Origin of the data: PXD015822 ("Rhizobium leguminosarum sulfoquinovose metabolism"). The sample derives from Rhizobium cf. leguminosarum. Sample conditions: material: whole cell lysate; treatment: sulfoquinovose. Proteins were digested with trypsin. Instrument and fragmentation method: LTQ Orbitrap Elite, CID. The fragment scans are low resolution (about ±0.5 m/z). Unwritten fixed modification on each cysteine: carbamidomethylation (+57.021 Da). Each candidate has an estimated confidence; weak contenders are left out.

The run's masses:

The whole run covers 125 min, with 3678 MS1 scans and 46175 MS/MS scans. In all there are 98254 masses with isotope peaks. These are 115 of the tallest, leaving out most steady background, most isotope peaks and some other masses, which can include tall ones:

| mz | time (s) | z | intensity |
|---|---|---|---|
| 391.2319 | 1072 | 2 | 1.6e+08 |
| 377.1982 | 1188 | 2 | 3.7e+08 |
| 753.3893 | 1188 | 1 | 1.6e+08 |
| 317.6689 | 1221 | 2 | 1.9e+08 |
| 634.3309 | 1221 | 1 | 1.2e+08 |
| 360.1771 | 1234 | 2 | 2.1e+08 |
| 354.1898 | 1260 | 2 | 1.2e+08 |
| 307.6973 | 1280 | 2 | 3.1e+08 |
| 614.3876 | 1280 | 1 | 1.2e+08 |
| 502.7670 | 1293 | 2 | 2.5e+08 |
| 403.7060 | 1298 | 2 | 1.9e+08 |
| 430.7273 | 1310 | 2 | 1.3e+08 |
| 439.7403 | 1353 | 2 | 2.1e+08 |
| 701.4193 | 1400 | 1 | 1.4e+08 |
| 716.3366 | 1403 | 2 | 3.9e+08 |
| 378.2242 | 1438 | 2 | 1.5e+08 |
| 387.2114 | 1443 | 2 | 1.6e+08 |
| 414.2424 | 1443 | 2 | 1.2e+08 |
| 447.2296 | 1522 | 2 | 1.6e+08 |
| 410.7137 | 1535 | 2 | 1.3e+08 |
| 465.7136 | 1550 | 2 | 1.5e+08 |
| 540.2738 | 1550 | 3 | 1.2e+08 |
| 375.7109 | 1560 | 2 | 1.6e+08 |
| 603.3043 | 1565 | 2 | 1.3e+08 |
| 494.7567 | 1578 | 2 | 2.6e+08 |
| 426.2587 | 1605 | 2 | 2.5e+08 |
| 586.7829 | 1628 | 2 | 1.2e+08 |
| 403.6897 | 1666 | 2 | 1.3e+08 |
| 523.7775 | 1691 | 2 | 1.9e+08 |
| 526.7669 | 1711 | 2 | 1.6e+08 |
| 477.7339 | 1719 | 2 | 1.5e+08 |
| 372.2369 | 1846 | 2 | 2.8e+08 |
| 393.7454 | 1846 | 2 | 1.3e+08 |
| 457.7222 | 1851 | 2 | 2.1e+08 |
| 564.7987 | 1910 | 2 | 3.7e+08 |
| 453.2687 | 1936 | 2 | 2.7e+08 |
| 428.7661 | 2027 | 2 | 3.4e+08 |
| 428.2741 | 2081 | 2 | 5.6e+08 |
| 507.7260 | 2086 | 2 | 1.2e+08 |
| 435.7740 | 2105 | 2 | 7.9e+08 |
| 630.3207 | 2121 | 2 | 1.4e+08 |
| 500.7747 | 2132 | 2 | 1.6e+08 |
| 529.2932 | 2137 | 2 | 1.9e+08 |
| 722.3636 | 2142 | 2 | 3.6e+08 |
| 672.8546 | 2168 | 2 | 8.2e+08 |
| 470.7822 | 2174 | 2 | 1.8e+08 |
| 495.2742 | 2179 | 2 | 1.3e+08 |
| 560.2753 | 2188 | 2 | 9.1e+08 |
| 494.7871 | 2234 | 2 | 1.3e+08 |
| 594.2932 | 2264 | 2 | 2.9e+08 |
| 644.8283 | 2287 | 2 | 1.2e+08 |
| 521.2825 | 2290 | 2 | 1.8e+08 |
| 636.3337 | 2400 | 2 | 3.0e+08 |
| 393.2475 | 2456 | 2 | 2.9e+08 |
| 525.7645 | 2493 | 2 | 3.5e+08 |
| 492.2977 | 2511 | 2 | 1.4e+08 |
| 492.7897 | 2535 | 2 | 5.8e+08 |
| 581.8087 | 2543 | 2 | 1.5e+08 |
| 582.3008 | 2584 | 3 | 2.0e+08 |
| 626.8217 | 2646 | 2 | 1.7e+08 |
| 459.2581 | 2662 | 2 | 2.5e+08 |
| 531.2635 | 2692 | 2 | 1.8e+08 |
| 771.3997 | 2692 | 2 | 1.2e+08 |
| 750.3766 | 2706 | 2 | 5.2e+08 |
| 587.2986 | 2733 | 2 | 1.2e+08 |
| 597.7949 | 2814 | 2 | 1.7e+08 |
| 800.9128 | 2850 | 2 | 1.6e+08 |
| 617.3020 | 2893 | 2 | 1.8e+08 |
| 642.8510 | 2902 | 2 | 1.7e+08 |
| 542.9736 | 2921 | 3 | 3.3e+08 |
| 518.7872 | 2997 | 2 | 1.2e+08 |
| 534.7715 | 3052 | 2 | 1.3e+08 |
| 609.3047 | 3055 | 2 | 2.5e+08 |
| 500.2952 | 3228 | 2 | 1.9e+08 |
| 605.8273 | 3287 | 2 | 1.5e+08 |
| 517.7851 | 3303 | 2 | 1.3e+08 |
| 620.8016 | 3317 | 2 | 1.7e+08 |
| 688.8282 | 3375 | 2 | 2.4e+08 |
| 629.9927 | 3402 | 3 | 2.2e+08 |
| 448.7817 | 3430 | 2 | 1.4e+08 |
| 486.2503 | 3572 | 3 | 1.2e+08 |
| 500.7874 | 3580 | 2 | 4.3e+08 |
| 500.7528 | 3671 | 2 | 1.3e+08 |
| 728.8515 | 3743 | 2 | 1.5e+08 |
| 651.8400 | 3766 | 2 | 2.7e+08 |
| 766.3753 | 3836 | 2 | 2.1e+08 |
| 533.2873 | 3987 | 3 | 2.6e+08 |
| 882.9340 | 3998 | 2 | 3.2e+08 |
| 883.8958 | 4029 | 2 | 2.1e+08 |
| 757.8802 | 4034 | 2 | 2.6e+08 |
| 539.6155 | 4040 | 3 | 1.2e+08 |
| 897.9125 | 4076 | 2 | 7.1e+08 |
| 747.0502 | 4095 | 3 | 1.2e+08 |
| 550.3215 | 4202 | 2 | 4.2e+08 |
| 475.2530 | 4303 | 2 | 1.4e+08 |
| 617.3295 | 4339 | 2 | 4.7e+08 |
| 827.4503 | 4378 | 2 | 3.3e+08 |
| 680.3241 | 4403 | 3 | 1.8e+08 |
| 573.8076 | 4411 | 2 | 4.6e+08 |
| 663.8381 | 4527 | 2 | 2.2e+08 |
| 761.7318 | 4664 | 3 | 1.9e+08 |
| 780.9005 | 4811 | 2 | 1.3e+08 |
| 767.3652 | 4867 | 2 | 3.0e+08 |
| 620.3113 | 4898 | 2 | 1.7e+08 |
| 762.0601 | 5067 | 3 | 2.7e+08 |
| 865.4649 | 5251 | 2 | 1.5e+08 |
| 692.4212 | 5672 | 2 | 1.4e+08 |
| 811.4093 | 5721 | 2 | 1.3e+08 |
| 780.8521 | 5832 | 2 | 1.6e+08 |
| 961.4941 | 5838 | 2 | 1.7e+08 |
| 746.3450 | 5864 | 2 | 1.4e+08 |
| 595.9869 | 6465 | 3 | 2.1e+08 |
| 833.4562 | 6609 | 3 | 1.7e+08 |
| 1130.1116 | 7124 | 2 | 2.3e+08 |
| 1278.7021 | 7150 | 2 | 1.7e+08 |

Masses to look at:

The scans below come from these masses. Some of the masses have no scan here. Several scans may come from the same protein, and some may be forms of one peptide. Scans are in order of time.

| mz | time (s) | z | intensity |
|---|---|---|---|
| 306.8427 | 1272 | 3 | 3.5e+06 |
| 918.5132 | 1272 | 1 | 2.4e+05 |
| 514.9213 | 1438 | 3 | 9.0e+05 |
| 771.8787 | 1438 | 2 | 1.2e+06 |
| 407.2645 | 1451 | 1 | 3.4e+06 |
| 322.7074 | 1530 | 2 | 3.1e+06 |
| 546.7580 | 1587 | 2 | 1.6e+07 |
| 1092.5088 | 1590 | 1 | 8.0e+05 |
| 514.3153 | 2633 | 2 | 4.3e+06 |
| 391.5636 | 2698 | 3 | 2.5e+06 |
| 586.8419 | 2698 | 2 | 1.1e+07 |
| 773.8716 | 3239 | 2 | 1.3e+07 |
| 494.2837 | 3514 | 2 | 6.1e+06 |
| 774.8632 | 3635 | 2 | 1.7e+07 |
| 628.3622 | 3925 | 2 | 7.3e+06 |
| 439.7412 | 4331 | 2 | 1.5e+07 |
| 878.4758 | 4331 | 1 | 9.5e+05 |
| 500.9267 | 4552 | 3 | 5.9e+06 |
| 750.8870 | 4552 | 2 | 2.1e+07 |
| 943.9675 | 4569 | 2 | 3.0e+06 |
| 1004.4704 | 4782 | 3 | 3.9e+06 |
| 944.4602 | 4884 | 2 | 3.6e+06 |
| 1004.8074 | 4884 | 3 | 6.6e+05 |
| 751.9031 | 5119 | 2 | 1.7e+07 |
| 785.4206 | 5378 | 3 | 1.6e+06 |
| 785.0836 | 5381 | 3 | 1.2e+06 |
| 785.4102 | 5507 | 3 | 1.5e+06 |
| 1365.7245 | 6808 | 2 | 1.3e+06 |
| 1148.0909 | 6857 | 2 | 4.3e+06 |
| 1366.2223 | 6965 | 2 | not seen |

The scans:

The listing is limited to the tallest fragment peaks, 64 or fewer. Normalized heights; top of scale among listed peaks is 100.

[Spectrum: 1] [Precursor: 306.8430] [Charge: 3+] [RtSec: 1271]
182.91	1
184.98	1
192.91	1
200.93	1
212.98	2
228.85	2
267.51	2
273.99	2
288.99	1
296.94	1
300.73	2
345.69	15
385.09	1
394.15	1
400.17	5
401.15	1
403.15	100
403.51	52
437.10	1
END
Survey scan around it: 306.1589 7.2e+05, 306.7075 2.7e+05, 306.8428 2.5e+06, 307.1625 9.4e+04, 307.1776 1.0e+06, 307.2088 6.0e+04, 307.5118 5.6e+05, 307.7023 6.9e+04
Peak identities: [(273.99, "y2 +VR"), (267.51, "y4 2+ +PY"), (345.69, "y5 2+ +R"), (403.15, "y6 2+ +D"), (228.85, "b2 +LD")]
Putative IDs:
#1 LDRPYVR 0.99
Protein: NADH-quinone oxidoreductase (A4U53_14685, A0A179BXJ0, Rhizobium leguminosarum)

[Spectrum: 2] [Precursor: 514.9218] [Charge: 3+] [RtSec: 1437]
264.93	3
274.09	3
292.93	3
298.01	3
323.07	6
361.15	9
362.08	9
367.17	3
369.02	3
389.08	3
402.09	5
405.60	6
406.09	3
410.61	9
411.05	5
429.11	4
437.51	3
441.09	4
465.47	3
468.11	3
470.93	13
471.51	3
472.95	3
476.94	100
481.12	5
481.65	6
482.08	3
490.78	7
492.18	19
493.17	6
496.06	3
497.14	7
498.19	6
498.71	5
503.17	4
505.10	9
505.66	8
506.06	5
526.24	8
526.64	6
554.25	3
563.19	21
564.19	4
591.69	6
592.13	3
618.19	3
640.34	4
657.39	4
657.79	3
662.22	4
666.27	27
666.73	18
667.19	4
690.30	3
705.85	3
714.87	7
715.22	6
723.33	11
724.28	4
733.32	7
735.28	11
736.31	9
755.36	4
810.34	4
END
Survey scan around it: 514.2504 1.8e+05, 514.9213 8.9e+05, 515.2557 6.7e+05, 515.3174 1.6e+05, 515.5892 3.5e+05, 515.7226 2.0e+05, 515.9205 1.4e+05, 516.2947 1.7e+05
Peak identities: [(274.09, "y2 +VR"), (361.15, "y3 +S"), (492.18, "y4 +M"), (563.19, "y5 +A"), (723.33, "y6 +C"), (362.08, "y6 2+"), (810.34, "y7 +S"), (505.10, "y9 2+ +QA"), (666.27, "y12 2+ +PKP"), (476.94, "y13 3+ +P"), (662.22, "b7"), (733.32, "b8 +A"), (410.61, "b9 2+ +S"), (493.17, "y4 iso1"), (564.19, "y5 iso1"), (724.28, "y6 iso1")]
Putative IDs:
#1 GGPPKPQASCAMSVR 0.99
Protein: NADH-quinone oxidoreductase (A4U53_14685, A0A179BXJ0, Rhizobium leguminosarum)

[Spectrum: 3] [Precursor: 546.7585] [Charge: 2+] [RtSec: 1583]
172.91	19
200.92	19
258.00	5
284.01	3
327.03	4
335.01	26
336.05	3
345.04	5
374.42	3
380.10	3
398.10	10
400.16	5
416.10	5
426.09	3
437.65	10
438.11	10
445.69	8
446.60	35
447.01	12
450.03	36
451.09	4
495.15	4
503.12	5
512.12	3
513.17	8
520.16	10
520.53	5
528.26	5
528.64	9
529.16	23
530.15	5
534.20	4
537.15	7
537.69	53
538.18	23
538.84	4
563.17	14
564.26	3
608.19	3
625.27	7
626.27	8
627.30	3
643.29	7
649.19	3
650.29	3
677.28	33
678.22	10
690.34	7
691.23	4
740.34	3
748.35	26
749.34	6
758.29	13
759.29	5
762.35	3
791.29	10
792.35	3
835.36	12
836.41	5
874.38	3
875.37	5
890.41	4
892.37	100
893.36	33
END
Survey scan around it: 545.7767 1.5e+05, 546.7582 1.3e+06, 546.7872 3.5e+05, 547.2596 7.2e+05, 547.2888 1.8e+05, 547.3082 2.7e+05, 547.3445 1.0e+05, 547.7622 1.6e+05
Peak identities: [(335.01, "y2 +CR"), (450.03, "y3 +D"), (563.17, "y4 +L"), (677.28, "y5 +N"), (748.35, "y6 +A"), (835.36, "y7 +S"), (892.37, "y8 +G"), (446.60, "y8 2+"), (200.92, "b2 +SL"), (258.00, "b3 +G"), (345.04, "b4 +S"), (416.10, "b5 +A"), (643.29, "b7 +NL"), (758.29, "b8 +D"), (874.38, "y8-H2O"), (875.37, "y8-NH3"), (437.65, "y8-H2O 2+"), (327.03, "b4-H2O"), (398.10, "b5-H2O"), (512.12, "b6-H2O"), (513.17, "b6-NH3"), (625.27, "b7-H2O"), (626.27, "b7-NH3"), (740.34, "b8-H2O"), (172.91, "a2"), (537.69, "precursor-H2O 2+"), (451.09, "y3 iso1"), (564.26, "y4 iso1"), (627.30, "b7-NH3 iso1"), (678.22, "y5 iso1"), (749.34, "y6 iso1"), (759.29, "b8 iso1"), (836.41, "y7 iso1"), (893.36, "y8 iso1")]
Putative IDs:
#1 SLGSANLDCR 0.99
Protein: a variant or close relative of NADH-quinone oxidoreductase (A4U53_14685, A0A179BXJ0, Rhizobium leguminosarum)

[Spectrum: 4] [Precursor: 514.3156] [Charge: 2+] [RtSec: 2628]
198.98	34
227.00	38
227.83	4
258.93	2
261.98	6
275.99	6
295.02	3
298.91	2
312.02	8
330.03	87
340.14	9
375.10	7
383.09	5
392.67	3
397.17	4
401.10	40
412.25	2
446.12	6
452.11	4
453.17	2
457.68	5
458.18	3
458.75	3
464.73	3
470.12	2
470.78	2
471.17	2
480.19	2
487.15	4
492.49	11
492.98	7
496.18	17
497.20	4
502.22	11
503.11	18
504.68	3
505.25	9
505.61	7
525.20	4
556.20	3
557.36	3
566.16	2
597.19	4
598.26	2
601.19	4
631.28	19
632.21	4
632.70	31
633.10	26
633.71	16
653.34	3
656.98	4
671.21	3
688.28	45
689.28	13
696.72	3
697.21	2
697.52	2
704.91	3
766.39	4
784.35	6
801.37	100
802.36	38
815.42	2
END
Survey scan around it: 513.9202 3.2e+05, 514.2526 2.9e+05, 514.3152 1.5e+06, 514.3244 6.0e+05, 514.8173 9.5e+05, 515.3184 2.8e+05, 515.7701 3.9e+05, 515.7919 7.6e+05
Peak identities: [(261.98, "y2 +SR"), (375.10, "y3 +L"), (446.12, "y4 +A"), (503.11, "y5 +G"), (631.28, "y6 +Q"), (688.28, "y7 +G"), (801.37, "y8 +I"), (401.10, "y8 2+"), (227.00, "b2 +II"), (340.14, "b3 +I"), (397.17, "b4 +G"), (525.20, "b5 +Q"), (653.34, "b7 +GA"), (766.39, "b8 +L"), (671.21, "y7-NH3"), (784.35, "y8-NH3"), (198.98, "a2"), (505.25, "precursor-H2O 2+"), (632.21, "y6 iso1"), (689.28, "y7 iso1"), (802.36, "y8 iso1")]
Putative IDs:
#1 IIIGQGALSR 0.99
Protein: NADH-quinone oxidoreductase (A4U53_14685, A0A179BXJ0, Rhizobium leguminosarum)

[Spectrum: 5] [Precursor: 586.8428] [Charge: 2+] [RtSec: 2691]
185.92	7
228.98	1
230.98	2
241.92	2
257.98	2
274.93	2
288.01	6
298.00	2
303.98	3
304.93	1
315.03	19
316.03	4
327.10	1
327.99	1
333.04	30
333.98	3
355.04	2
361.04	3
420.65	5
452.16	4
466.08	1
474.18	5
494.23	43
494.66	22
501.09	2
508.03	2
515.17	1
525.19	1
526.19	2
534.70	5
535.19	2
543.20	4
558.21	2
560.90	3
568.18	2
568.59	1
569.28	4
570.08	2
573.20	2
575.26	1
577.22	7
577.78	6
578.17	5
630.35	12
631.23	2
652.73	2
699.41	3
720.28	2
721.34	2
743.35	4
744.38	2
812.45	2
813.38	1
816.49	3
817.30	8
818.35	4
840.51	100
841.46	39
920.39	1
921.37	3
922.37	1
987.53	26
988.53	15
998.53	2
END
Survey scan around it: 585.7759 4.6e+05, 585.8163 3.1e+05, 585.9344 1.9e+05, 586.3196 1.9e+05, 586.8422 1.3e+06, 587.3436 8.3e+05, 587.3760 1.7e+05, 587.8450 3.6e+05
Peak identities: [(303.98, "y2 +ER"), (361.04, "y3 +G"), (474.18, "y4 +I"), (573.20, "y5 +V"), (630.35, "y6 +G"), (743.35, "y7 +I"), (840.51, "y8 +P"), (420.65, "y8 2+"), (987.53, "y9 +F"), (494.23, "y9 2+"), (558.21, "y10 2+ +K"), (185.92, "b2 +GK"), (333.04, "b3 +F"), (543.20, "b5 +PI"), (699.41, "b7 +GV"), (812.45, "b8 +I"), (998.53, "b10 +GE"), (315.03, "b3-H2O"), (577.78, "precursor-H2O 2+"), (631.23, "y6 iso1"), (744.38, "y7 iso1"), (841.46, "y8 iso1"), (988.53, "y9 iso1")]
Putative IDs:
#1 GKFPIGVIGER 0.99
Protein: NADH-quinone oxidoreductase (A4U53_14685, A0A179BXJ0, Rhizobium leguminosarum)

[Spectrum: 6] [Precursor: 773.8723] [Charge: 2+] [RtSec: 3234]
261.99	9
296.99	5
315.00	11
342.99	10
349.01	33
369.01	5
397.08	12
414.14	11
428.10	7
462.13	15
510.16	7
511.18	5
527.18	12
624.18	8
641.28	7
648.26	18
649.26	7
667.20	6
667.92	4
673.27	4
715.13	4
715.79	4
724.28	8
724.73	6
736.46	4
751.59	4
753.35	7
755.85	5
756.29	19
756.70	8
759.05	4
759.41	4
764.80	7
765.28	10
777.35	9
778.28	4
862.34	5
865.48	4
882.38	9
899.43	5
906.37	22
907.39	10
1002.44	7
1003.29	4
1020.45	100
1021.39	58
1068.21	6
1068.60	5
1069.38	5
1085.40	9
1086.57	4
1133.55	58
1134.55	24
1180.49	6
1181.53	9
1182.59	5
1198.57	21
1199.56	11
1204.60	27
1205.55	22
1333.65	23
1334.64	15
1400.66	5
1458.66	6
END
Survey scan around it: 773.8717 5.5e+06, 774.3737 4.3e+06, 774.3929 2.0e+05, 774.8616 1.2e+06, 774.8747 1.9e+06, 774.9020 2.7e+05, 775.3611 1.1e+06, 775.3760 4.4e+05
Peak identities: [(261.99, "y2 +DK"), (349.01, "y3 +S"), (462.13, "y4 +I"), (648.26, "y5 +W"), (777.35, "y6 +E"), (906.37, "y7 +E"), (1020.45, "y8 +N"), (1133.55, "y9 +I"), (1204.60, "y10 +A"), (1333.65, "y11 +E"), (667.20, "y11 2+"), (724.28, "y12 2+ +N"), (342.99, "b3 +VNE"), (414.14, "b4 +A"), (527.18, "b5 +I"), (641.28, "b6 +N"), (899.43, "b8 +EE"), (1085.40, "b9 +W"), (1198.57, "b10 +I"), (1400.66, "b12 +SD"), (759.41, "y6-H2O"), (1002.44, "y8-H2O"), (397.08, "b4-NH3"), (510.16, "b5-NH3"), (624.18, "b6-NH3"), (753.35, "b7-NH3"), (882.38, "b8-NH3"), (1068.60, "b9-NH3"), (1180.49, "b10-H2O"), (1181.53, "b10-NH3"), (315.00, "a3"), (764.80, "precursor-H2O 2+"), (649.26, "y5 iso1"), (778.28, "y6 iso1"), (907.39, "y7 iso1"), (1021.39, "y8 iso1"), (1086.57, "b9 iso1"), (1134.55, "y9 iso1"), (1182.59, "b10-NH3 iso1"), (1199.56, "b10 iso1"), (1205.55, "y10 iso1"), (1334.64, "y11 iso1")]
Putative IDs:
#1 VNEAINEEWISDK 0.99
Protein: NADH-quinone oxidoreductase (A4U53_14685, A0A179BXJ0, Rhizobium leguminosarum)

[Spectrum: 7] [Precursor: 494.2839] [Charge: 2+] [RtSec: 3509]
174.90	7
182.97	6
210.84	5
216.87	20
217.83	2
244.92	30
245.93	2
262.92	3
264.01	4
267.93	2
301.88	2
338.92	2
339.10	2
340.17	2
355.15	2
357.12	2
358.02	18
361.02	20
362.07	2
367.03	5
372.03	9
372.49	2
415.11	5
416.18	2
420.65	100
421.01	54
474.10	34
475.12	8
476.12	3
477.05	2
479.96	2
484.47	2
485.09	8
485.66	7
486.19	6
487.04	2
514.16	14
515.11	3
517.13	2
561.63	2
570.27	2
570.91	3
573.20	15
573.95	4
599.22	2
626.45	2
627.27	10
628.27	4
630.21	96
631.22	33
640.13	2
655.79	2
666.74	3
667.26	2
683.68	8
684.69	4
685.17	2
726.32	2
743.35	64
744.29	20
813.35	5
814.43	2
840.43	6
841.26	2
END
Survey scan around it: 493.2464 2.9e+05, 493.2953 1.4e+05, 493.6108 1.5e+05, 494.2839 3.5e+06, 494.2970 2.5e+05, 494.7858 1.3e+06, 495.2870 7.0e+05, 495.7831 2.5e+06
Compared with scan 5, the neutral mass is about 185.12 Da lighter. Shared peaks include scan 5's y3, y4, y5, y6, y7, y8 and y8 2+. Moved by the same mass: that scan's b5 to 358.02 (b3 here), b7 to 514.16 (b5 here), b8 to 627.27 (b6 here), b10 to 813.35 (b8 here).
Peak identities: [(174.90, "y1 +R"), (361.02, "y3 +GE"), (474.10, "y4 +I"), (573.20, "y5 +V"), (630.21, "y6 +G"), (743.35, "y7 +I"), (372.03, "y7 2+"), (840.43, "y8 +P"), (420.65, "y8 2+"), (244.92, "b2 +FP"), (358.02, "b3 +I"), (415.11, "b4 +G"), (514.16, "b5 +V"), (627.27, "b6 +I"), (813.35, "b8 +GE"), (216.87, "a2"), (485.09, "precursor-H2O 2+"), (362.07, "y3 iso1"), (416.18, "b4 iso1"), (475.12, "y4 iso1"), (515.11, "b5 iso1"), (628.27, "b6 iso1"), (631.22, "y6 iso1"), (744.29, "y7 iso1"), (814.43, "b8 iso1"), (841.26, "y8 iso1")]
Putative IDs:
#1 FPIGVIGER 0.99
Protein: NADH-quinone oxidoreductase (A4U53_14685, A0A179BXJ0, Rhizobium leguminosarum)

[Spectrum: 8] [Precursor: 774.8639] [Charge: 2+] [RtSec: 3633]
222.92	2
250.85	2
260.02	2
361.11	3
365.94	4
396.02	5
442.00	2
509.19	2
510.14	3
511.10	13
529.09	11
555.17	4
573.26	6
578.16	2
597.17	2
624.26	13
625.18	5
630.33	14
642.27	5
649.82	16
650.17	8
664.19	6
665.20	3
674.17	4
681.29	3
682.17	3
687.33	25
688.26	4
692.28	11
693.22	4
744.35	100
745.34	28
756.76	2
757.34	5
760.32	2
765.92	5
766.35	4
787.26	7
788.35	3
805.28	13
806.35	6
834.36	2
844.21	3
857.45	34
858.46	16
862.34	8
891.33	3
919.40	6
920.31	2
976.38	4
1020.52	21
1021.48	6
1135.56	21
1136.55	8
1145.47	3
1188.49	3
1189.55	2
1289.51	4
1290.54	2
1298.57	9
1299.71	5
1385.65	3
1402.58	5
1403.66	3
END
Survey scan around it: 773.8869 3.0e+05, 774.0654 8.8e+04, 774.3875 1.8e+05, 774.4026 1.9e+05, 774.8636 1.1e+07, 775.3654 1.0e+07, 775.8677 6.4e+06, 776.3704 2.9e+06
Peak identities: [(361.11, "y3 +TLK"), (573.26, "y5 +PD"), (630.33, "y6 +G"), (687.33, "y7 +G"), (744.35, "y8 +G"), (857.45, "y9 +L"), (1020.52, "y10 +Y"), (1135.56, "y11 +D"), (1298.57, "y12 +Y"), (649.82, "y12 2+"), (1385.65, "y13 +S"), (529.09, "b4"), (692.28, "b5 +Y"), (805.28, "b6 +L"), (862.34, "b7 +G"), (919.40, "b8 +G"), (976.38, "b9 +G"), (1188.49, "b11 +PD"), (1289.51, "b12 +T"), (1402.58, "b13 +L"), (674.17, "b5-H2O"), (787.26, "b6-H2O"), (664.19, "a5"), (834.36, "a7"), (891.33, "a8"), (511.10, "b4-H2O or y10 2+"), (765.92, "precursor-H2O 2+"), (688.26, "y7 iso1"), (693.22, "b5 iso1"), (745.34, "y8 iso1"), (788.35, "b6-H2O iso1"), (806.35, "b6 iso1"), (858.46, "y9 iso1"), (920.31, "b8 iso1"), (1021.48, "y10 iso1"), (1136.55, "y11 iso1"), (1189.55, "b11 iso1"), (1290.54, "b12 iso1"), (1299.71, "y12 iso1"), (1403.66, "b13 iso1")]
Putative IDs:
#1 YSYDYLGGGPDTLK 0.99
Protein: NADH-quinone oxidoreductase (A4U53_14685, A0A179BXJ0, Rhizobium leguminosarum)

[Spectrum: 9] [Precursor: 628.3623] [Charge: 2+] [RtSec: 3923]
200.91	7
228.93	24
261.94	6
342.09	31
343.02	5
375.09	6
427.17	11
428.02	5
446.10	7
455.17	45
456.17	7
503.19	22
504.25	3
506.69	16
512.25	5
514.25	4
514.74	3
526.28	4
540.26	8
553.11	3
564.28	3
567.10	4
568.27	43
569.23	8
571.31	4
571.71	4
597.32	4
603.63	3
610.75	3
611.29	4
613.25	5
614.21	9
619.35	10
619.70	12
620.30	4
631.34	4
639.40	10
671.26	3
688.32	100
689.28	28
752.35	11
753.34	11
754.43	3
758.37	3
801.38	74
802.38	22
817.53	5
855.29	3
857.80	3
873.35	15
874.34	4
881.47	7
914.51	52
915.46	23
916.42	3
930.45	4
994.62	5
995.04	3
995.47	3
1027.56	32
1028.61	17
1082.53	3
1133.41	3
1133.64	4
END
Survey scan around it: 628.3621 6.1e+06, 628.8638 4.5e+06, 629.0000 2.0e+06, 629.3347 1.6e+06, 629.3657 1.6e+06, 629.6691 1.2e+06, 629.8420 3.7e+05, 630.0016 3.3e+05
Compared with scan 4, the neutral mass is about 228.09 Da heavier. Recurring here: that scan's y2, y3, y4, y5, y6, y7 and y8. Shifted by that mass: that scan's b2 to 455.17 (b4 here), b3 to 568.27 (b5 here), b5 to 753.34 (b7 here), b7 to 881.47 (b9 here), b8 to 994.62 (b10 here).
Peak identities: [(261.94, "y2 +SR"), (375.09, "y3 +L"), (446.10, "y4 +A"), (503.19, "y5 +G"), (631.34, "y6 +Q"), (688.32, "y7 +G"), (801.38, "y8 +I"), (914.51, "y9 +I"), (1027.56, "y10 +I"), (514.25, "y10 2+"), (228.93, "b2 +PM"), (342.09, "b3 +I"), (455.17, "b4 +I"), (568.27, "b5 +I"), (753.34, "b7 +GQ"), (881.47, "b9 +GA"), (994.62, "b10 +L"), (613.25, "y6-H2O"), (614.21, "y6-NH3"), (671.26, "y7-NH3"), (427.17, "a4"), (540.26, "a5"), (597.32, "a6"), (619.35, "precursor-H2O 2+"), (456.17, "b4 iso1"), (504.25, "y5 iso1"), (569.23, "b5 iso1"), (689.28, "y7 iso1"), (754.43, "b7 iso1"), (802.38, "y8 iso1"), (915.46, "y9 iso1"), (1028.61, "y10 iso1")]
Putative IDs:
#1 PMIIIGQGALSR 0.99
Protein: NADH-quinone oxidoreductase (A4U53_14685, A0A179BXJ0, Rhizobium leguminosarum)

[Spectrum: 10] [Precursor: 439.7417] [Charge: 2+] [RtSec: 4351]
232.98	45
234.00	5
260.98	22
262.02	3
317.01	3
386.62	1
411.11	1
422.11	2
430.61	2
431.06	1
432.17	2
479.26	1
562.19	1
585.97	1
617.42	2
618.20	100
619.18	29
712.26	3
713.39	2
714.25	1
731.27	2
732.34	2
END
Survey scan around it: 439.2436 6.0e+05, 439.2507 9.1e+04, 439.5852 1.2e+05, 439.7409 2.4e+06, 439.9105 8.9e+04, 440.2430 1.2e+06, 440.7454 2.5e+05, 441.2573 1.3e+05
Peak identities: [(317.01, "y3 +GLK"), (618.20, "y5 +WD"), (731.27, "y6 +I"), (260.98, "b2 +FI"), (562.19, "b4 +WD"), (232.98, "a2")]
Putative IDs:
#1 FIWDGLK 0.99
Protein: NADH-quinone oxidoreductase (A4U53_14685, A0A179BXJ0, Rhizobium leguminosarum)

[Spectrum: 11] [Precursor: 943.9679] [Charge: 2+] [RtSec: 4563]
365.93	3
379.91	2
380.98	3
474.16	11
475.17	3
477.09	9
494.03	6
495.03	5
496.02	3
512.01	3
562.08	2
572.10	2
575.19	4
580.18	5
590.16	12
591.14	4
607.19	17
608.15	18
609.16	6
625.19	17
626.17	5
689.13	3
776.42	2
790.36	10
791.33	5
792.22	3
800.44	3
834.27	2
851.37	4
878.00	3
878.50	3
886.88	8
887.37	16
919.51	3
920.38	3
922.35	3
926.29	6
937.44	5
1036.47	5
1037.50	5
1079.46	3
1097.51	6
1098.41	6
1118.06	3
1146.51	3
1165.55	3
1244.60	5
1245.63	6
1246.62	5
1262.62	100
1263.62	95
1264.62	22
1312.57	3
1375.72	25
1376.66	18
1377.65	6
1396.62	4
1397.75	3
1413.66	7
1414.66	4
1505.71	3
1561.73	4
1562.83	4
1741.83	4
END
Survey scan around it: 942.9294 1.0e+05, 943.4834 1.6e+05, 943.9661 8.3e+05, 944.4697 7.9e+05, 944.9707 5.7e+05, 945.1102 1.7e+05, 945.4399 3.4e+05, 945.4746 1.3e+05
Peak identities: [(474.16, "y4"), (575.19, "y5 +T"), (790.36, "y7 +TN"), (937.44, "y8 +F"), (1036.47, "y9 +V"), (1165.55, "y10 +E"), (1262.62, "y11 +P"), (1375.72, "y12 +L"), (1561.73, "y14 +GE"), (887.37, "y16 2+ +PN"), (625.19, "b7"), (851.37, "b9 +PE"), (1097.51, "b11 +VF"), (1312.57, "b13 +TN"), (1413.66, "b14 +T"), (919.51, "y8-H2O"), (920.38, "y8-NH3"), (1244.60, "y11-H2O"), (1245.63, "y11-NH3"), (607.19, "b7-H2O"), (608.15, "b7-NH3"), (834.27, "b9-NH3"), (1079.46, "b11-H2O"), (1396.62, "b14-NH3"), (475.17, "y4 iso1"), (609.16, "b7-NH3 iso1"), (626.17, "b7 iso1"), (791.33, "y7 iso1"), (1246.62, "y11-NH3 iso1"), (1263.62, "y11 iso1"), (1376.66, "y12 iso1"), (1397.75, "b14-NH3 iso1"), (1414.66, "b14 iso1"), (1562.83, "y14 iso1")]
Putative IDs:
#1 GGPNGELPEVFTNTPMVK 0.99
Protein: NADH-quinone oxidoreductase (A4U53_14685, A0A179BXJ0, Rhizobium leguminosarum)

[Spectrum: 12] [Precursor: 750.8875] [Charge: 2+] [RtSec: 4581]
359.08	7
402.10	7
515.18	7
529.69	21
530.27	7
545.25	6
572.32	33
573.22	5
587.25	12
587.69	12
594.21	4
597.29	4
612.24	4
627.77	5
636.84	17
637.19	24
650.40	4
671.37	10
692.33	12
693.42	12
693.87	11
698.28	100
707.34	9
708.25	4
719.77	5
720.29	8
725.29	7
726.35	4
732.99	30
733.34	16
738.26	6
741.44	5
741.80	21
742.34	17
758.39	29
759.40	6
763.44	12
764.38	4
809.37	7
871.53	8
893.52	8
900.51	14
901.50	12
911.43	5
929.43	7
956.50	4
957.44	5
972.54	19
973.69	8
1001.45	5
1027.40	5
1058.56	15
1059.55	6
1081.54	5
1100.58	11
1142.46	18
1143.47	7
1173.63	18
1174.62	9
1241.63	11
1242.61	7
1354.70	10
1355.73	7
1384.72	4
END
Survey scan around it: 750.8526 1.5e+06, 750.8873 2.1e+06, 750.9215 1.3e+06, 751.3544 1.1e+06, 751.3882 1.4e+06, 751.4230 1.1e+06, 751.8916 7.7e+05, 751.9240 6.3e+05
Peak identities: [(545.25, "y5"), (692.33, "y6 +F"), (763.44, "y7 +A"), (900.51, "y8 +H"), (1001.45, "y9 +T"), (1058.56, "y10 +G"), (1173.63, "y11 +D"), (587.25, "y11 2+"), (636.84, "y12 2+ +V"), (693.42, "y13 2+ +L"), (738.26, "b7"), (809.37, "b8 +A"), (956.50, "b9 +F"), (1027.40, "b10 +A"), (1142.46, "b11 +D"), (1241.63, "b12 +V"), (1354.70, "b13 +L"), (720.29, "b7-H2O"), (741.80, "precursor-H2O 2+"), (764.38, "y7 iso1"), (1059.55, "y10 iso1"), (1143.47, "b11 iso1"), (1174.62, "y11 iso1"), (1242.61, "b12 iso1"), (1355.73, "b13 iso1")]
Putative IDs:
#1 DLVDGTHAFADVLK 0.99
Protein: NADH-quinone oxidoreductase (A4U53_14685, A0A179BXJ0, Rhizobium leguminosarum)

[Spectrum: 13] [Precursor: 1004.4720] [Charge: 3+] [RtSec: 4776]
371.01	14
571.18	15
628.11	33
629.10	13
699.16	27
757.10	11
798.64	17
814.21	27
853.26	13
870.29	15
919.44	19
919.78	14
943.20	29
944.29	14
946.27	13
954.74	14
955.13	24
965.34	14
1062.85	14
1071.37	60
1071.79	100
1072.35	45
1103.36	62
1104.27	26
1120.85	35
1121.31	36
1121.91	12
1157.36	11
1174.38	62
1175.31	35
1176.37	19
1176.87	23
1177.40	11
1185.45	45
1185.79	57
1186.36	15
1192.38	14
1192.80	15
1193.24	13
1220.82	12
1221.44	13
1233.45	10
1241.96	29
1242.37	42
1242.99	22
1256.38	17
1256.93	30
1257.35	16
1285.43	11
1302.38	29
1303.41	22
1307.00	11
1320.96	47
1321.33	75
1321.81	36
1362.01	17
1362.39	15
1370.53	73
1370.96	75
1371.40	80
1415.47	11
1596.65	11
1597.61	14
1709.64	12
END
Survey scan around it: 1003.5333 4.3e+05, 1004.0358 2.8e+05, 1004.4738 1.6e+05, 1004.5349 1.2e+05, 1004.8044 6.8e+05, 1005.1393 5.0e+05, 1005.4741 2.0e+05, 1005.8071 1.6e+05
Peak identities: [(371.01, "y3 +VPR"), (571.18, "y5 +AE"), (628.11, "y6 +G"), (699.16, "y7 +A"), (814.21, "y8 +D"), (943.20, "y9 +E"), (1103.36, "y10 +C"), (1174.38, "y11 +A"), (1302.38, "y12 +Q"), (1415.47, "y13 +L"), (965.34, "y17 2+"), (1071.79, "y19 2+ +PD"), (1121.31, "y20 2+ +V"), (1185.79, "y21 2+ +E"), (1242.37, "y22 2+ +I"), (1307.00, "y23 2+ +E"), (870.29, "b8"), (1596.65, "b14"), (798.64, "b14 2+"), (1709.64, "b15 +L"), (919.44, "b16 2+ +Q"), (955.13, "b17 2+ +A"), (1192.80, "b21 2+"), (1221.44, "b22 2+ +G"), (1256.93, "b23 2+ +A"), (1321.33, "b24 2+ +E"), (1370.96, "b25 2+ +V"), (1285.43, "y12-NH3"), (853.26, "b8-NH3"), (1157.36, "y11-NH3 or b20 2+"), (629.10, "y6 iso1"), (944.29, "y9 iso1"), (1104.27, "y10 iso1"), (1175.31, "y11 iso1"), (1303.41, "y12 iso1")]
Putative IDs:
#1 IDGNEIEVPDHYTLLQACEDAGAEVPR 0.99
Protein: NADH-quinone oxidoreductase (A4U53_14685, A0A179BXJ0, Rhizobium leguminosarum)

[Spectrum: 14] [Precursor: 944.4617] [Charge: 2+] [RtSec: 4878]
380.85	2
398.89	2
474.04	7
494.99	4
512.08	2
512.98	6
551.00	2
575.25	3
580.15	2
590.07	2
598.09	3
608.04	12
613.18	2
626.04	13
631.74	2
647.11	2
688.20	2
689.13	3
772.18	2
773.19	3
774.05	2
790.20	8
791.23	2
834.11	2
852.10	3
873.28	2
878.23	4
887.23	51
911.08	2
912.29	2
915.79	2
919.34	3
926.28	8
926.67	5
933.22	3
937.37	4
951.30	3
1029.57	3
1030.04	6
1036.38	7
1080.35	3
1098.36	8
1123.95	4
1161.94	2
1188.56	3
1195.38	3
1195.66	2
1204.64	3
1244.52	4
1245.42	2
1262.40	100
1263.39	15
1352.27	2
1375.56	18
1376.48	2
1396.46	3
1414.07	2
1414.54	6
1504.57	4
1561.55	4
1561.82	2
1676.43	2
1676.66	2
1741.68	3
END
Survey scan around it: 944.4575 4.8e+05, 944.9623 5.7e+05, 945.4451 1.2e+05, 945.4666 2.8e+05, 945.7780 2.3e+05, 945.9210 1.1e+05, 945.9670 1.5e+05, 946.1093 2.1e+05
Against scan 11, this peptide measures about 0.99 Da heavier. Recurring here: that scan's y5, y7, y8, y9, y11, y12, y14 and y16 2+.
Peak identities: [(474.04, "y4"), (575.25, "y5 +T"), (689.13, "y6 +N"), (790.20, "y7 +T"), (937.37, "y8 +F"), (1036.38, "y9 +V"), (1262.40, "y11 +PE"), (631.74, "y11 2+"), (1375.56, "y12 +L"), (688.20, "y12 2+"), (1504.57, "y13 +E"), (1561.55, "y14 +G"), (1676.66, "y15 +N[Deamidated]"), (887.23, "y16 2+ +P"), (915.79, "y17 2+ +G"), (512.98, "b6"), (626.04, "b7 +L"), (852.10, "b9 +PE"), (951.30, "b10 +V"), (1098.36, "b11 +F"), (1414.54, "b14 +TNT"), (1741.68, "b17 +PMV"), (772.18, "y7-H2O"), (773.19, "y7-NH3"), (919.34, "y8-H2O"), (1244.52, "y11-H2O"), (494.99, "b6-H2O"), (608.04, "b7-H2O"), (834.11, "b9-H2O"), (933.22, "b10-H2O"), (1080.35, "b11-H2O"), (1396.46, "b14-H2O"), (598.09, "a7"), (774.05, "y7-NH3 iso1"), (791.23, "y7 iso1"), (1263.39, "y11 iso1"), (1376.48, "y12 iso1")]
Putative IDs:
#1 GGPN[Deamidated]GELPEVFTNTPMVK 0.95
Protein: NADH-quinone oxidoreductase (A4U53_14685, A0A179BXJ0, Rhizobium leguminosarum)

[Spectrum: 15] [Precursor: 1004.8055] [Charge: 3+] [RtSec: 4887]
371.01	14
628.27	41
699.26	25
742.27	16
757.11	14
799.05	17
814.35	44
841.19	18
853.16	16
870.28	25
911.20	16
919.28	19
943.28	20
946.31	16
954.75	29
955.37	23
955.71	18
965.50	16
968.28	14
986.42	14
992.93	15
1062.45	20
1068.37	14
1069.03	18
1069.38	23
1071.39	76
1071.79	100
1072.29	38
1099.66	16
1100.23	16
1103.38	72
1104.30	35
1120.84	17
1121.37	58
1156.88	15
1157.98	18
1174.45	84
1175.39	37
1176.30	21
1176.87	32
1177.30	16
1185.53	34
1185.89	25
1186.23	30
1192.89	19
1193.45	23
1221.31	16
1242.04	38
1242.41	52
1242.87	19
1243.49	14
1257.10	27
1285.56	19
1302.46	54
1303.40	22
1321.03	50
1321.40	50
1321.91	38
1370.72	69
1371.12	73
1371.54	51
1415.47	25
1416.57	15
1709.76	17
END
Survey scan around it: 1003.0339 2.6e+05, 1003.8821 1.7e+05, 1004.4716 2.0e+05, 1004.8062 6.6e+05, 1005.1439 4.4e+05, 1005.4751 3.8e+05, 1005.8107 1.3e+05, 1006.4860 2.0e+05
Peak identities: [(628.27, "y6"), (699.26, "y7 +A"), (814.35, "y8 +D"), (943.28, "y9 +E"), (1103.38, "y10 +C"), (1174.45, "y11 +A"), (1302.46, "y12 +Q"), (1415.47, "y13 +L"), (965.50, "y17 2+"), (1071.79, "y19 2+ +PD"), (1121.37, "y20 2+ +V"), (1185.53, "y21 2+ +E"), (1242.41, "y22 2+ +I"), (870.28, "b8"), (742.27, "b13 2+"), (799.05, "b14 2+ +L"), (1709.76, "b15 +L"), (919.28, "b16 2+ +Q"), (954.75, "b17 2+ +A"), (1099.66, "b19 2+ +CE"), (1156.88, "b20 2+ +D"), (1192.89, "b21 2+ +A"), (1221.31, "b22 2+ +G"), (1321.03, "b24 2+ +AE"), (1371.12, "b25 2+ +V"), (1285.56, "y12-NH3"), (1062.45, "y19-H2O 2+"), (1104.30, "y10 iso1"), (1175.39, "y11 iso1"), (1303.40, "y12 iso1"), (1416.57, "y13 iso1")]
Putative IDs:
#1 IDGNEIEVPDHYTLLQACEDAGAEVPR with an M+1 precursor 0.99
Protein: NADH-quinone oxidoreductase (A4U53_14685, A0A179BXJ0, Rhizobium leguminosarum)

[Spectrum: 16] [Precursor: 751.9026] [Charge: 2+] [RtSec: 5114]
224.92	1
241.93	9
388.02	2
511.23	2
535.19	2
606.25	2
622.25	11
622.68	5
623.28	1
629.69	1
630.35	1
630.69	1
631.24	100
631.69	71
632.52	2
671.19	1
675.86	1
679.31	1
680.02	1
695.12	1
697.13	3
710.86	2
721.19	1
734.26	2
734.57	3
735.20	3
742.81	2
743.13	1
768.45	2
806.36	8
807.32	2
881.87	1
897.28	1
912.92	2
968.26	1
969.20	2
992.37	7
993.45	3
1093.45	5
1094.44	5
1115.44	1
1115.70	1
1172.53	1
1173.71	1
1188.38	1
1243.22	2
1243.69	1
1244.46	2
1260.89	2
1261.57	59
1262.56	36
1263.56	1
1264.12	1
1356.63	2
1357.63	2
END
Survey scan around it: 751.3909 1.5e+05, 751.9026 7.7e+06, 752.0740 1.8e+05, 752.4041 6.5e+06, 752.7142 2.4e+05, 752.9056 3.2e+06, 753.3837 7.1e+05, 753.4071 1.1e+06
Peak identities: [(388.02, "y4"), (535.19, "y5 +F"), (606.25, "y6 +A"), (735.20, "y7 +E"), (806.36, "y8 +A"), (992.37, "y9 +W"), (1093.45, "y10 +T"), (1261.57, "y12 +PA"), (631.24, "y12 2+"), (241.93, "b2 +LQ"), (697.13, "b6"), (1115.44, "b10"), (1356.63, "b13 +GAI"), (622.25, "y12-H2O 2+"), (807.32, "y8 iso1"), (993.45, "y9 iso1"), (1094.44, "y10 iso1"), (1262.56, "y12 iso1"), (1357.63, "b13 iso1")]
Putative IDs:
#1 LQPATWAEAFGAIK 0.99
Protein: NADH-quinone oxidoreductase (A4U53_14685, A0A179BXJ0, Rhizobium leguminosarum)

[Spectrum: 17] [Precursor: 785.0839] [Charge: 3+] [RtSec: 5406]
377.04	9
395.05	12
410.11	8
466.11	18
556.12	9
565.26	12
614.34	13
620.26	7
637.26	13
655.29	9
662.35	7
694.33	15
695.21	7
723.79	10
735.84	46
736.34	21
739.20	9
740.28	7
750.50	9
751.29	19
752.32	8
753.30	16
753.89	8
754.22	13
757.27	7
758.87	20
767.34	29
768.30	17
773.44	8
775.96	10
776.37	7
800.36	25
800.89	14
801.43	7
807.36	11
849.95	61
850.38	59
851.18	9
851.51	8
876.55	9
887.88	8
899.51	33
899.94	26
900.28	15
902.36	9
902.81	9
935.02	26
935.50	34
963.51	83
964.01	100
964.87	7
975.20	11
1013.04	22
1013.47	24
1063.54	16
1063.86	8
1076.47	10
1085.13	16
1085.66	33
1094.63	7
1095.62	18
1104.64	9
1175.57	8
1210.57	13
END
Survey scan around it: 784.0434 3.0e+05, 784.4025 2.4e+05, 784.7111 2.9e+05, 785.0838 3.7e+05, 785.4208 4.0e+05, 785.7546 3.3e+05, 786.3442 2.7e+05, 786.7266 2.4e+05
Peak identities: [(614.34, "y12 2+"), (735.84, "y14 2+ +GW"), (800.36, "y15 2+ +E"), (849.95, "y16 2+ +V"), (899.51, "y17 2+ +V"), (935.02, "y18 2+ +A"), (963.51, "y19 2+ +G"), (1013.47, "y20 2+ +V"), (1085.13, "y22 2+ +GS"), (556.12, "b7"), (655.29, "b8 +V"), (758.87, "b16 2+"), (1095.62, "y11-H2O")]
Putative IDs:
#1 LAGSVGAVVEGWNGFAVLHTAAAR 0.90
Protein: NADH-quinone oxidoreductase (A4U53_14685, A0A179BXJ0, Rhizobium leguminosarum)

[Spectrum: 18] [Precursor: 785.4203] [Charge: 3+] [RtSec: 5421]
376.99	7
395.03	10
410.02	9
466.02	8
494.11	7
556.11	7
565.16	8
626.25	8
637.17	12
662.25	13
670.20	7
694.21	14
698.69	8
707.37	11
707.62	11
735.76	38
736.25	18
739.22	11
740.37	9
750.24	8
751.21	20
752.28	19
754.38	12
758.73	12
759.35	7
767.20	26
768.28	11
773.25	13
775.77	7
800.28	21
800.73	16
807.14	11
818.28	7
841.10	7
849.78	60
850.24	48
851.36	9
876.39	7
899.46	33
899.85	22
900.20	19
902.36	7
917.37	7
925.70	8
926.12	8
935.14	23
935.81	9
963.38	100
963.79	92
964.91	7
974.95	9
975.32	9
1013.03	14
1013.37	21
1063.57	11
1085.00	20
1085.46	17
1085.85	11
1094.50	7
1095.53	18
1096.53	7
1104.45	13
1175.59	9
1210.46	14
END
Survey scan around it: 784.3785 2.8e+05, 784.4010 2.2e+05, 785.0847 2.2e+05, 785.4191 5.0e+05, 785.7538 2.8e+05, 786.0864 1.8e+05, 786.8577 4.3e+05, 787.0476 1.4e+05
Peak identities: [(626.25, "y6"), (739.22, "y7 +L"), (707.37, "y13 2+"), (735.76, "y14 2+ +G"), (800.28, "y15 2+ +E"), (849.78, "y16 2+ +V"), (899.46, "y17 2+ +V"), (935.14, "y18 2+ +A"), (963.38, "y19 2+ +G"), (1013.37, "y20 2+ +V"), (1085.00, "y22 2+ +GS"), (556.11, "b7"), (754.38, "b9 +VV"), (758.73, "b16 2+"), (1095.53, "y11-H2O"), (841.10, "y16-H2O 2+"), (926.12, "y18-H2O 2+")]
Putative IDs:
#1 LAGSVGAVVEGWNGFAVLHTAAAR with an M+1 precursor 0.90
Protein: NADH-quinone oxidoreductase (A4U53_14685, A0A179BXJ0, Rhizobium leguminosarum)

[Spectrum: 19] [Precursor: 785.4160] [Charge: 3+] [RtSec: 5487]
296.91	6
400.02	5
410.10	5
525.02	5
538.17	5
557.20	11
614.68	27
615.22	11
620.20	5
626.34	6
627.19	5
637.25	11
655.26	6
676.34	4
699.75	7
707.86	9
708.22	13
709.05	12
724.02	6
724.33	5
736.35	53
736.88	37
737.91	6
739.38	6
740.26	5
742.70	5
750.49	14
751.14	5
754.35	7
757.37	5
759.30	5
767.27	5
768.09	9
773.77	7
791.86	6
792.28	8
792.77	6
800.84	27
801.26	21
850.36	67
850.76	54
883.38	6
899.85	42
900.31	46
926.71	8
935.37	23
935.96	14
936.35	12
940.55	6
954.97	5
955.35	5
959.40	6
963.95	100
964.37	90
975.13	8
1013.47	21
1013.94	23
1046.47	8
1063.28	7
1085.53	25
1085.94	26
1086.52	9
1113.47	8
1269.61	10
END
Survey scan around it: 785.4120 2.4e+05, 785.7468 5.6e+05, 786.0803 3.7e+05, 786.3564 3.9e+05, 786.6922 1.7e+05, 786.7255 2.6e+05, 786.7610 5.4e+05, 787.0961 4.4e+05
Compared with scan 17, this peptide measures about 1.00 Da heavier. The peaks in common include scan 17's b8, y12 2+, y15 2+, y16 2+, y18 2+, y19 2+ and y20 2+.
Peak identities: [(626.34, "y6"), (739.38, "y7 +L"), (1113.47, "y11"), (557.20, "y11 2+"), (614.68, "y12 2+ +N[Deamidated]"), (708.22, "y13 2+ +W"), (736.35, "y14 2+ +G"), (800.84, "y15 2+ +E"), (850.36, "y16 2+ +V"), (900.31, "y17 2+ +V"), (935.37, "y18 2+ +A"), (963.95, "y19 2+ +G"), (1013.94, "y20 2+ +V"), (1085.94, "y22 2+ +GS"), (655.26, "b8"), (754.35, "b9 +V"), (883.38, "b10 +E"), (940.55, "b11 +G"), (926.71, "y18-H2O 2+"), (637.25, "b8-H2O or y19-H2O 3+")]
Putative IDs:
#1 LAGSVGAVVEGWN[Deamidated]GFAVLHTAAAR 0.90
Protein: NADH-quinone oxidoreductase (A4U53_14685, A0A179BXJ0, Rhizobium leguminosarum)

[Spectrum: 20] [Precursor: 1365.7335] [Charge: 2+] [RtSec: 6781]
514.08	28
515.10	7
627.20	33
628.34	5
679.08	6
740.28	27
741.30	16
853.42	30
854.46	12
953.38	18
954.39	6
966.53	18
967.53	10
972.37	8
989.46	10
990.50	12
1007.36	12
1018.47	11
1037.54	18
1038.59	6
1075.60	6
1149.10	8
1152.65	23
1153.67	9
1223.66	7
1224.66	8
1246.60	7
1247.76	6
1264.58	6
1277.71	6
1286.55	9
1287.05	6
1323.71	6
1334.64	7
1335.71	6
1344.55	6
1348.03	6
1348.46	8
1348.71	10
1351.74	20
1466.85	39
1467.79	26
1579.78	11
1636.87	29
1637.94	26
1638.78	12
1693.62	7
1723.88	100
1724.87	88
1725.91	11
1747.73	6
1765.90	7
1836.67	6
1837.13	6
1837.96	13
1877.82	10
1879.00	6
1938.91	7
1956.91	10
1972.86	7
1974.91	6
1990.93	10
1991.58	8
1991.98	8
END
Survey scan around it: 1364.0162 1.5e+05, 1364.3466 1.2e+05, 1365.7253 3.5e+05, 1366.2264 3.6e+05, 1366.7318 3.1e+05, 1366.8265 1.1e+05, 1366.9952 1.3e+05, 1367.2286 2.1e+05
Peak identities: [(514.08, "y5"), (627.20, "y6 +I"), (740.28, "y7 +I"), (853.42, "y8 +L"), (966.53, "y9 +L"), (1037.54, "y10 +A"), (1152.65, "y11 +D"), (1223.66, "y12 +A"), (1351.74, "y13 +Q"), (1466.85, "y14 +D"), (1579.78, "y15 +I"), (1636.87, "y16 +G"), (1723.88, "y17 +S"), (1837.13, "y18 +I"), (1018.47, "y20 2+ +PT"), (1286.55, "y24 2+"), (1007.36, "b9"), (1264.58, "b12 +SGI"), (1693.62, "b16"), (1877.82, "b18 +AL"), (1990.93, "b19 +L"), (1334.64, "y13-NH3"), (1277.71, "y24-H2O 2+"), (679.08, "b6-NH3"), (989.46, "b9-H2O"), (990.50, "b9-NH3"), (1246.60, "b12-H2O"), (1747.73, "b17-NH3"), (1972.86, "b19-H2O"), (515.10, "y5 iso1"), (628.34, "y6 iso1"), (741.30, "y7 iso1"), (854.46, "y8 iso1"), (967.53, "y9 iso1"), (1038.59, "y10 iso1"), (1153.67, "y11 iso1"), (1247.76, "b12-H2O iso1"), (1335.71, "y13-NH3 iso1"), (1467.79, "y14 iso1"), (1637.94, "y16 iso1"), (1724.87, "y17 iso1"), (1879.00, "b18 iso1")]
Putative IDs:
#1 ASYLFNPTISGIDQADALLIIGANPR 0.90
Protein: NADH-quinone oxidoreductase (A4U53_14685, A0A179BXJ0, Rhizobium leguminosarum)

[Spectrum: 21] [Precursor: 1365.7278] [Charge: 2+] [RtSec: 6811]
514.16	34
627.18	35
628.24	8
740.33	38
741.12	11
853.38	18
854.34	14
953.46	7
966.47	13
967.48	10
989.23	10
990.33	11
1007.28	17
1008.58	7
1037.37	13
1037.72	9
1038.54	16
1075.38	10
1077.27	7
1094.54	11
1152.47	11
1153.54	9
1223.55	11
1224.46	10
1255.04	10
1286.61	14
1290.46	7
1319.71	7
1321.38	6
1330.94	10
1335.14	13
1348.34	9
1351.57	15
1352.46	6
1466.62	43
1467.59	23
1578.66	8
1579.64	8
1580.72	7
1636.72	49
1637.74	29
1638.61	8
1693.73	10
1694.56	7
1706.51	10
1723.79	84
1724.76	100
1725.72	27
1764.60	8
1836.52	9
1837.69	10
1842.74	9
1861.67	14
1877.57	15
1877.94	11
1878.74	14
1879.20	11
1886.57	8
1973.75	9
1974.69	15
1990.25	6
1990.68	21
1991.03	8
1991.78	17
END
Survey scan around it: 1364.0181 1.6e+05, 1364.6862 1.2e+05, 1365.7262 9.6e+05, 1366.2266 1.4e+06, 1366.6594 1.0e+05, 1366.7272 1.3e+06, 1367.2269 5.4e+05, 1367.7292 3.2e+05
The same precursor as scan 20 and at about the same time. Recurring here: that scan's y10, y11, y12, y13, y14, y16, y17 and y24 2+.
Peak identities: [(514.16, "y5"), (627.18, "y6 +I"), (740.33, "y7 +I"), (853.38, "y8 +L"), (966.47, "y9 +L"), (1037.37, "y10 +A"), (1152.47, "y11 +D"), (1223.55, "y12 +A"), (1351.57, "y13 +Q"), (1466.62, "y14 +D"), (1636.72, "y16 +GI"), (1723.79, "y17 +S"), (1075.38, "y21 2+"), (1286.61, "y24 2+ +YLF"), (1007.28, "b9"), (1094.54, "b10 +S"), (1578.66, "b15"), (1693.73, "b16 +D"), (1764.60, "b17 +A"), (989.23, "b9-H2O"), (990.33, "b9-NH3"), (1077.27, "b10-NH3"), (1973.75, "b19-NH3"), (628.24, "y6 iso1"), (967.48, "y9 iso1"), (1153.54, "y11 iso1"), (1224.46, "y12 iso1"), (1352.46, "y13 iso1"), (1467.59, "y14 iso1"), (1637.74, "y16 iso1"), (1694.56, "b16 iso1"), (1724.76, "y17 iso1")]
Putative IDs:
#1 ASYLFNPTISGIDQADALLIIGANPR 0.99
Protein: NADH-quinone oxidoreductase (A4U53_14685, A0A179BXJ0, Rhizobium leguminosarum)

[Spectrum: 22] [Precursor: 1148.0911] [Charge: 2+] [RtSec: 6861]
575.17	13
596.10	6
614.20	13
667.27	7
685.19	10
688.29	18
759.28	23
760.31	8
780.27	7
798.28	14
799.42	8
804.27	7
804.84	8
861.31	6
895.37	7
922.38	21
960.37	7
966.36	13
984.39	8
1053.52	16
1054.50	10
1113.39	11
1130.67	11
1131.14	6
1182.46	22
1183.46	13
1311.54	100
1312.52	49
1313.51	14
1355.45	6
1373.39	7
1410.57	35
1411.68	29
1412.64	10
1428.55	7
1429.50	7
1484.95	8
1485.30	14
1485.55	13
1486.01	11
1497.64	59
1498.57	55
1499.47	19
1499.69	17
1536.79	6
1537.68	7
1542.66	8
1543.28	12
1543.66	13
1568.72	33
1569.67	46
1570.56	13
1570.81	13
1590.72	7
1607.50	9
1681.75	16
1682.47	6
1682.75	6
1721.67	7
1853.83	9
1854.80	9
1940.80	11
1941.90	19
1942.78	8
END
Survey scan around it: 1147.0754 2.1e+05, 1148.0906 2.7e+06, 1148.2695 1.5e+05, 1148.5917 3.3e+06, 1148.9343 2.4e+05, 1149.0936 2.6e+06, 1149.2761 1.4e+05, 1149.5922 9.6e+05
Peak identities: [(575.17, "y5"), (688.29, "y6 +L"), (759.28, "y7 +A"), (922.38, "y8 +Y"), (1053.52, "y9 +M"), (1182.46, "y10 +E"), (1311.54, "y11 +E"), (1410.57, "y12 +V"), (1497.64, "y13 +S"), (1568.72, "y14 +A"), (1681.75, "y15 +L"), (1853.83, "y17 +GD"), (1940.80, "y18 +S"), (614.20, "b7"), (798.28, "b9 +LA"), (984.39, "b11 +SV"), (1113.39, "b12 +E"), (1373.39, "b14 +EM"), (1536.79, "b15 +Y"), (1607.50, "b16 +A"), (596.10, "b7-H2O"), (780.27, "b9-H2O"), (966.36, "b11-H2O"), (1355.45, "b14-H2O"), (760.31, "y7 iso1"), (799.42, "b9 iso1"), (1054.50, "y9 iso1"), (1183.46, "y10 iso1"), (1312.52, "y11 iso1"), (1411.68, "y12 iso1"), (1498.57, "y13 iso1"), (1537.68, "b15 iso1"), (1854.80, "y17 iso1")]
Putative IDs:
#1 IGAISGDLASVEEMYALSELVK 0.98
Protein: NADH-quinone oxidoreductase (A4U53_14685, A0A179BXJ0, Rhizobium leguminosarum)

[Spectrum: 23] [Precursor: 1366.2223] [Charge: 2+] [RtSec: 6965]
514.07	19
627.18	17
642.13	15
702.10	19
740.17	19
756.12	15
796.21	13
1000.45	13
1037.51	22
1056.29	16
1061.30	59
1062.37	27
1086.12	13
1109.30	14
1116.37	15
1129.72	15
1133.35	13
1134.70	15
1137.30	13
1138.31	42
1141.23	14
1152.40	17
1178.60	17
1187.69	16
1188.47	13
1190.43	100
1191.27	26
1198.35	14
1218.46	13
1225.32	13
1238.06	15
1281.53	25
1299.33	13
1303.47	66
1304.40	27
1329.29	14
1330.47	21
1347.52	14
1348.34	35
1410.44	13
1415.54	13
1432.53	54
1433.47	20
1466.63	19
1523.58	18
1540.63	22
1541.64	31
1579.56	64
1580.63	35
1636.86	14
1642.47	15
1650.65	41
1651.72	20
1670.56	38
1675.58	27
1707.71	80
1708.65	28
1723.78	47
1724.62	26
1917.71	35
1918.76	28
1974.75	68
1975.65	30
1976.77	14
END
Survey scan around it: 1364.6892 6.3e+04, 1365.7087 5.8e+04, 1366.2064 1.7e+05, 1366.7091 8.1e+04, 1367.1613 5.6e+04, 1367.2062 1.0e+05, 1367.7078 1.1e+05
Peak identities: [(514.07, "y5"), (627.18, "y6 +I"), (1037.51, "y10"), (1466.63, "y14"), (1579.56, "y15 +I"), (1636.86, "y16 +G"), (1723.78, "y17 +S"), (1330.47, "y25 2+"), (1134.70, "y11-H2O or b11-NH3"), (1580.63, "y15 iso1"), (1724.62, "y17 iso1")]
Putative IDs:
#1 ASYLFNPTISGIDQADALLIIGANPR with an M+1 precursor 0.35
#2 ASYLFN[Deamidated]PTISGIDQADALLIIGANPR 0.05
#3 none of these 0.60
Deamidation and a 13C precursor both add about 1 Da.
Protein: NADH-quinone oxidoreductase (A4U53_14685, A0A179BXJ0, Rhizobium leguminosarum), if the peptide is right

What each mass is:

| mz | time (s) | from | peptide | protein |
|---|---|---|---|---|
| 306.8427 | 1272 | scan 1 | LDRPYVR | NADH-quinone oxidoreductase (A0A179BXJ0) |
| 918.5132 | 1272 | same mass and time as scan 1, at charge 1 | LDRPYVR | NADH-quinone oxidoreductase (A0A179BXJ0) |
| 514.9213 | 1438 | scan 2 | GGPPKPQASCAMSVR | NADH-quinone oxidoreductase (A0A179BXJ0) |
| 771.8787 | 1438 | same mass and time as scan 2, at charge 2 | GGPPKPQASCAMSVR | NADH-quinone oxidoreductase (A0A179BXJ0) |
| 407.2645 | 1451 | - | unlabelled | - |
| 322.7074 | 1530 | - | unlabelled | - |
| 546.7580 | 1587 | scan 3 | SLGSANLDCR | a variant or close relative of NADH-quinone oxidoreductase (A0A179BXJ0) |
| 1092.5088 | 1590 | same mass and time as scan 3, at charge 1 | SLGSANLDCR | a variant or close relative of NADH-quinone oxidoreductase (A0A179BXJ0) |
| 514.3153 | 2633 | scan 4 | IIIGQGALSR | NADH-quinone oxidoreductase (A0A179BXJ0) |
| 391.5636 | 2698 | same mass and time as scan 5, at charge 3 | GKFPIGVIGER | NADH-quinone oxidoreductase (A0A179BXJ0) |
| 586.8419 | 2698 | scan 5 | GKFPIGVIGER | NADH-quinone oxidoreductase (A0A179BXJ0) |
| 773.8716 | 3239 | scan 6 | VNEAINEEWISDK | NADH-quinone oxidoreductase (A0A179BXJ0) |
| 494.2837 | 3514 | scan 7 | FPIGVIGER | NADH-quinone oxidoreductase (A0A179BXJ0) |
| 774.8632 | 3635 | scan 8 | YSYDYLGGGPDTLK | NADH-quinone oxidoreductase (A0A179BXJ0) |
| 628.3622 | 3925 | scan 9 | PMIIIGQGALSR | NADH-quinone oxidoreductase (A0A179BXJ0) |
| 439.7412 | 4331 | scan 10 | FIWDGLK | NADH-quinone oxidoreductase (A0A179BXJ0) |
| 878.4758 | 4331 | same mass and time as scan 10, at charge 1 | FIWDGLK | NADH-quinone oxidoreductase (A0A179BXJ0) |
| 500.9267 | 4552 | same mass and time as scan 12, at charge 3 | DLVDGTHAFADVLK | NADH-quinone oxidoreductase (A0A179BXJ0) |
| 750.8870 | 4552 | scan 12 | DLVDGTHAFADVLK | NADH-quinone oxidoreductase (A0A179BXJ0) |
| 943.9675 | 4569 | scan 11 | GGPNGELPEVFTNTPMVK | NADH-quinone oxidoreductase (A0A179BXJ0) |
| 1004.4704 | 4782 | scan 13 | IDGNEIEVPDHYTLLQACEDAGAEVPR | NADH-quinone oxidoreductase (A0A179BXJ0) |
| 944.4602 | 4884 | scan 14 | GGPN[Deamidated]GELPEVFTNTPMVK | NADH-quinone oxidoreductase (A0A179BXJ0) |
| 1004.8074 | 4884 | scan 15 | IDGNEIEVPDHYTLLQACEDAGAEVPR with an M+1 precursor | NADH-quinone oxidoreductase (A0A179BXJ0) |
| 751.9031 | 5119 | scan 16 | LQPATWAEAFGAIK | NADH-quinone oxidoreductase (A0A179BXJ0) |
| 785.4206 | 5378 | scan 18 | LAGSVGAVVEGWNGFAVLHTAAAR with an M+1 precursor | NADH-quinone oxidoreductase (A0A179BXJ0) |
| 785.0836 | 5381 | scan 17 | LAGSVGAVVEGWNGFAVLHTAAAR | NADH-quinone oxidoreductase (A0A179BXJ0) |
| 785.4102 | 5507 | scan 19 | LAGSVGAVVEGWN[Deamidated]GFAVLHTAAAR | NADH-quinone oxidoreductase (A0A179BXJ0) |
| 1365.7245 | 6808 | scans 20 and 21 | ASYLFNPTISGIDQADALLIIGANPR | NADH-quinone oxidoreductase (A0A179BXJ0) |
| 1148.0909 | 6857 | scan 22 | IGAISGDLASVEEMYALSELVK | NADH-quinone oxidoreductase (A0A179BXJ0) |
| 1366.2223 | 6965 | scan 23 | ASYLFNPTISGIDQADALLIIGANPR with an M+1 precursor (only a guess) | NADH-quinone oxidoreductase (A0A179BXJ0), if the peptide is right |

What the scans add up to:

- Scans 1, 2, 3, 4, 5, 6, 7, 8, 9, 10, 11, 12, 13, 14, 15, 16, 17, 18, 19, 20, 21 and 22: 17 peptides of NADH-quinone oxidoreductase (A4U53_14685, A0A179BXJ0, Rhizobium leguminosarum) or of its close relatives. Scan 23 may belong here too.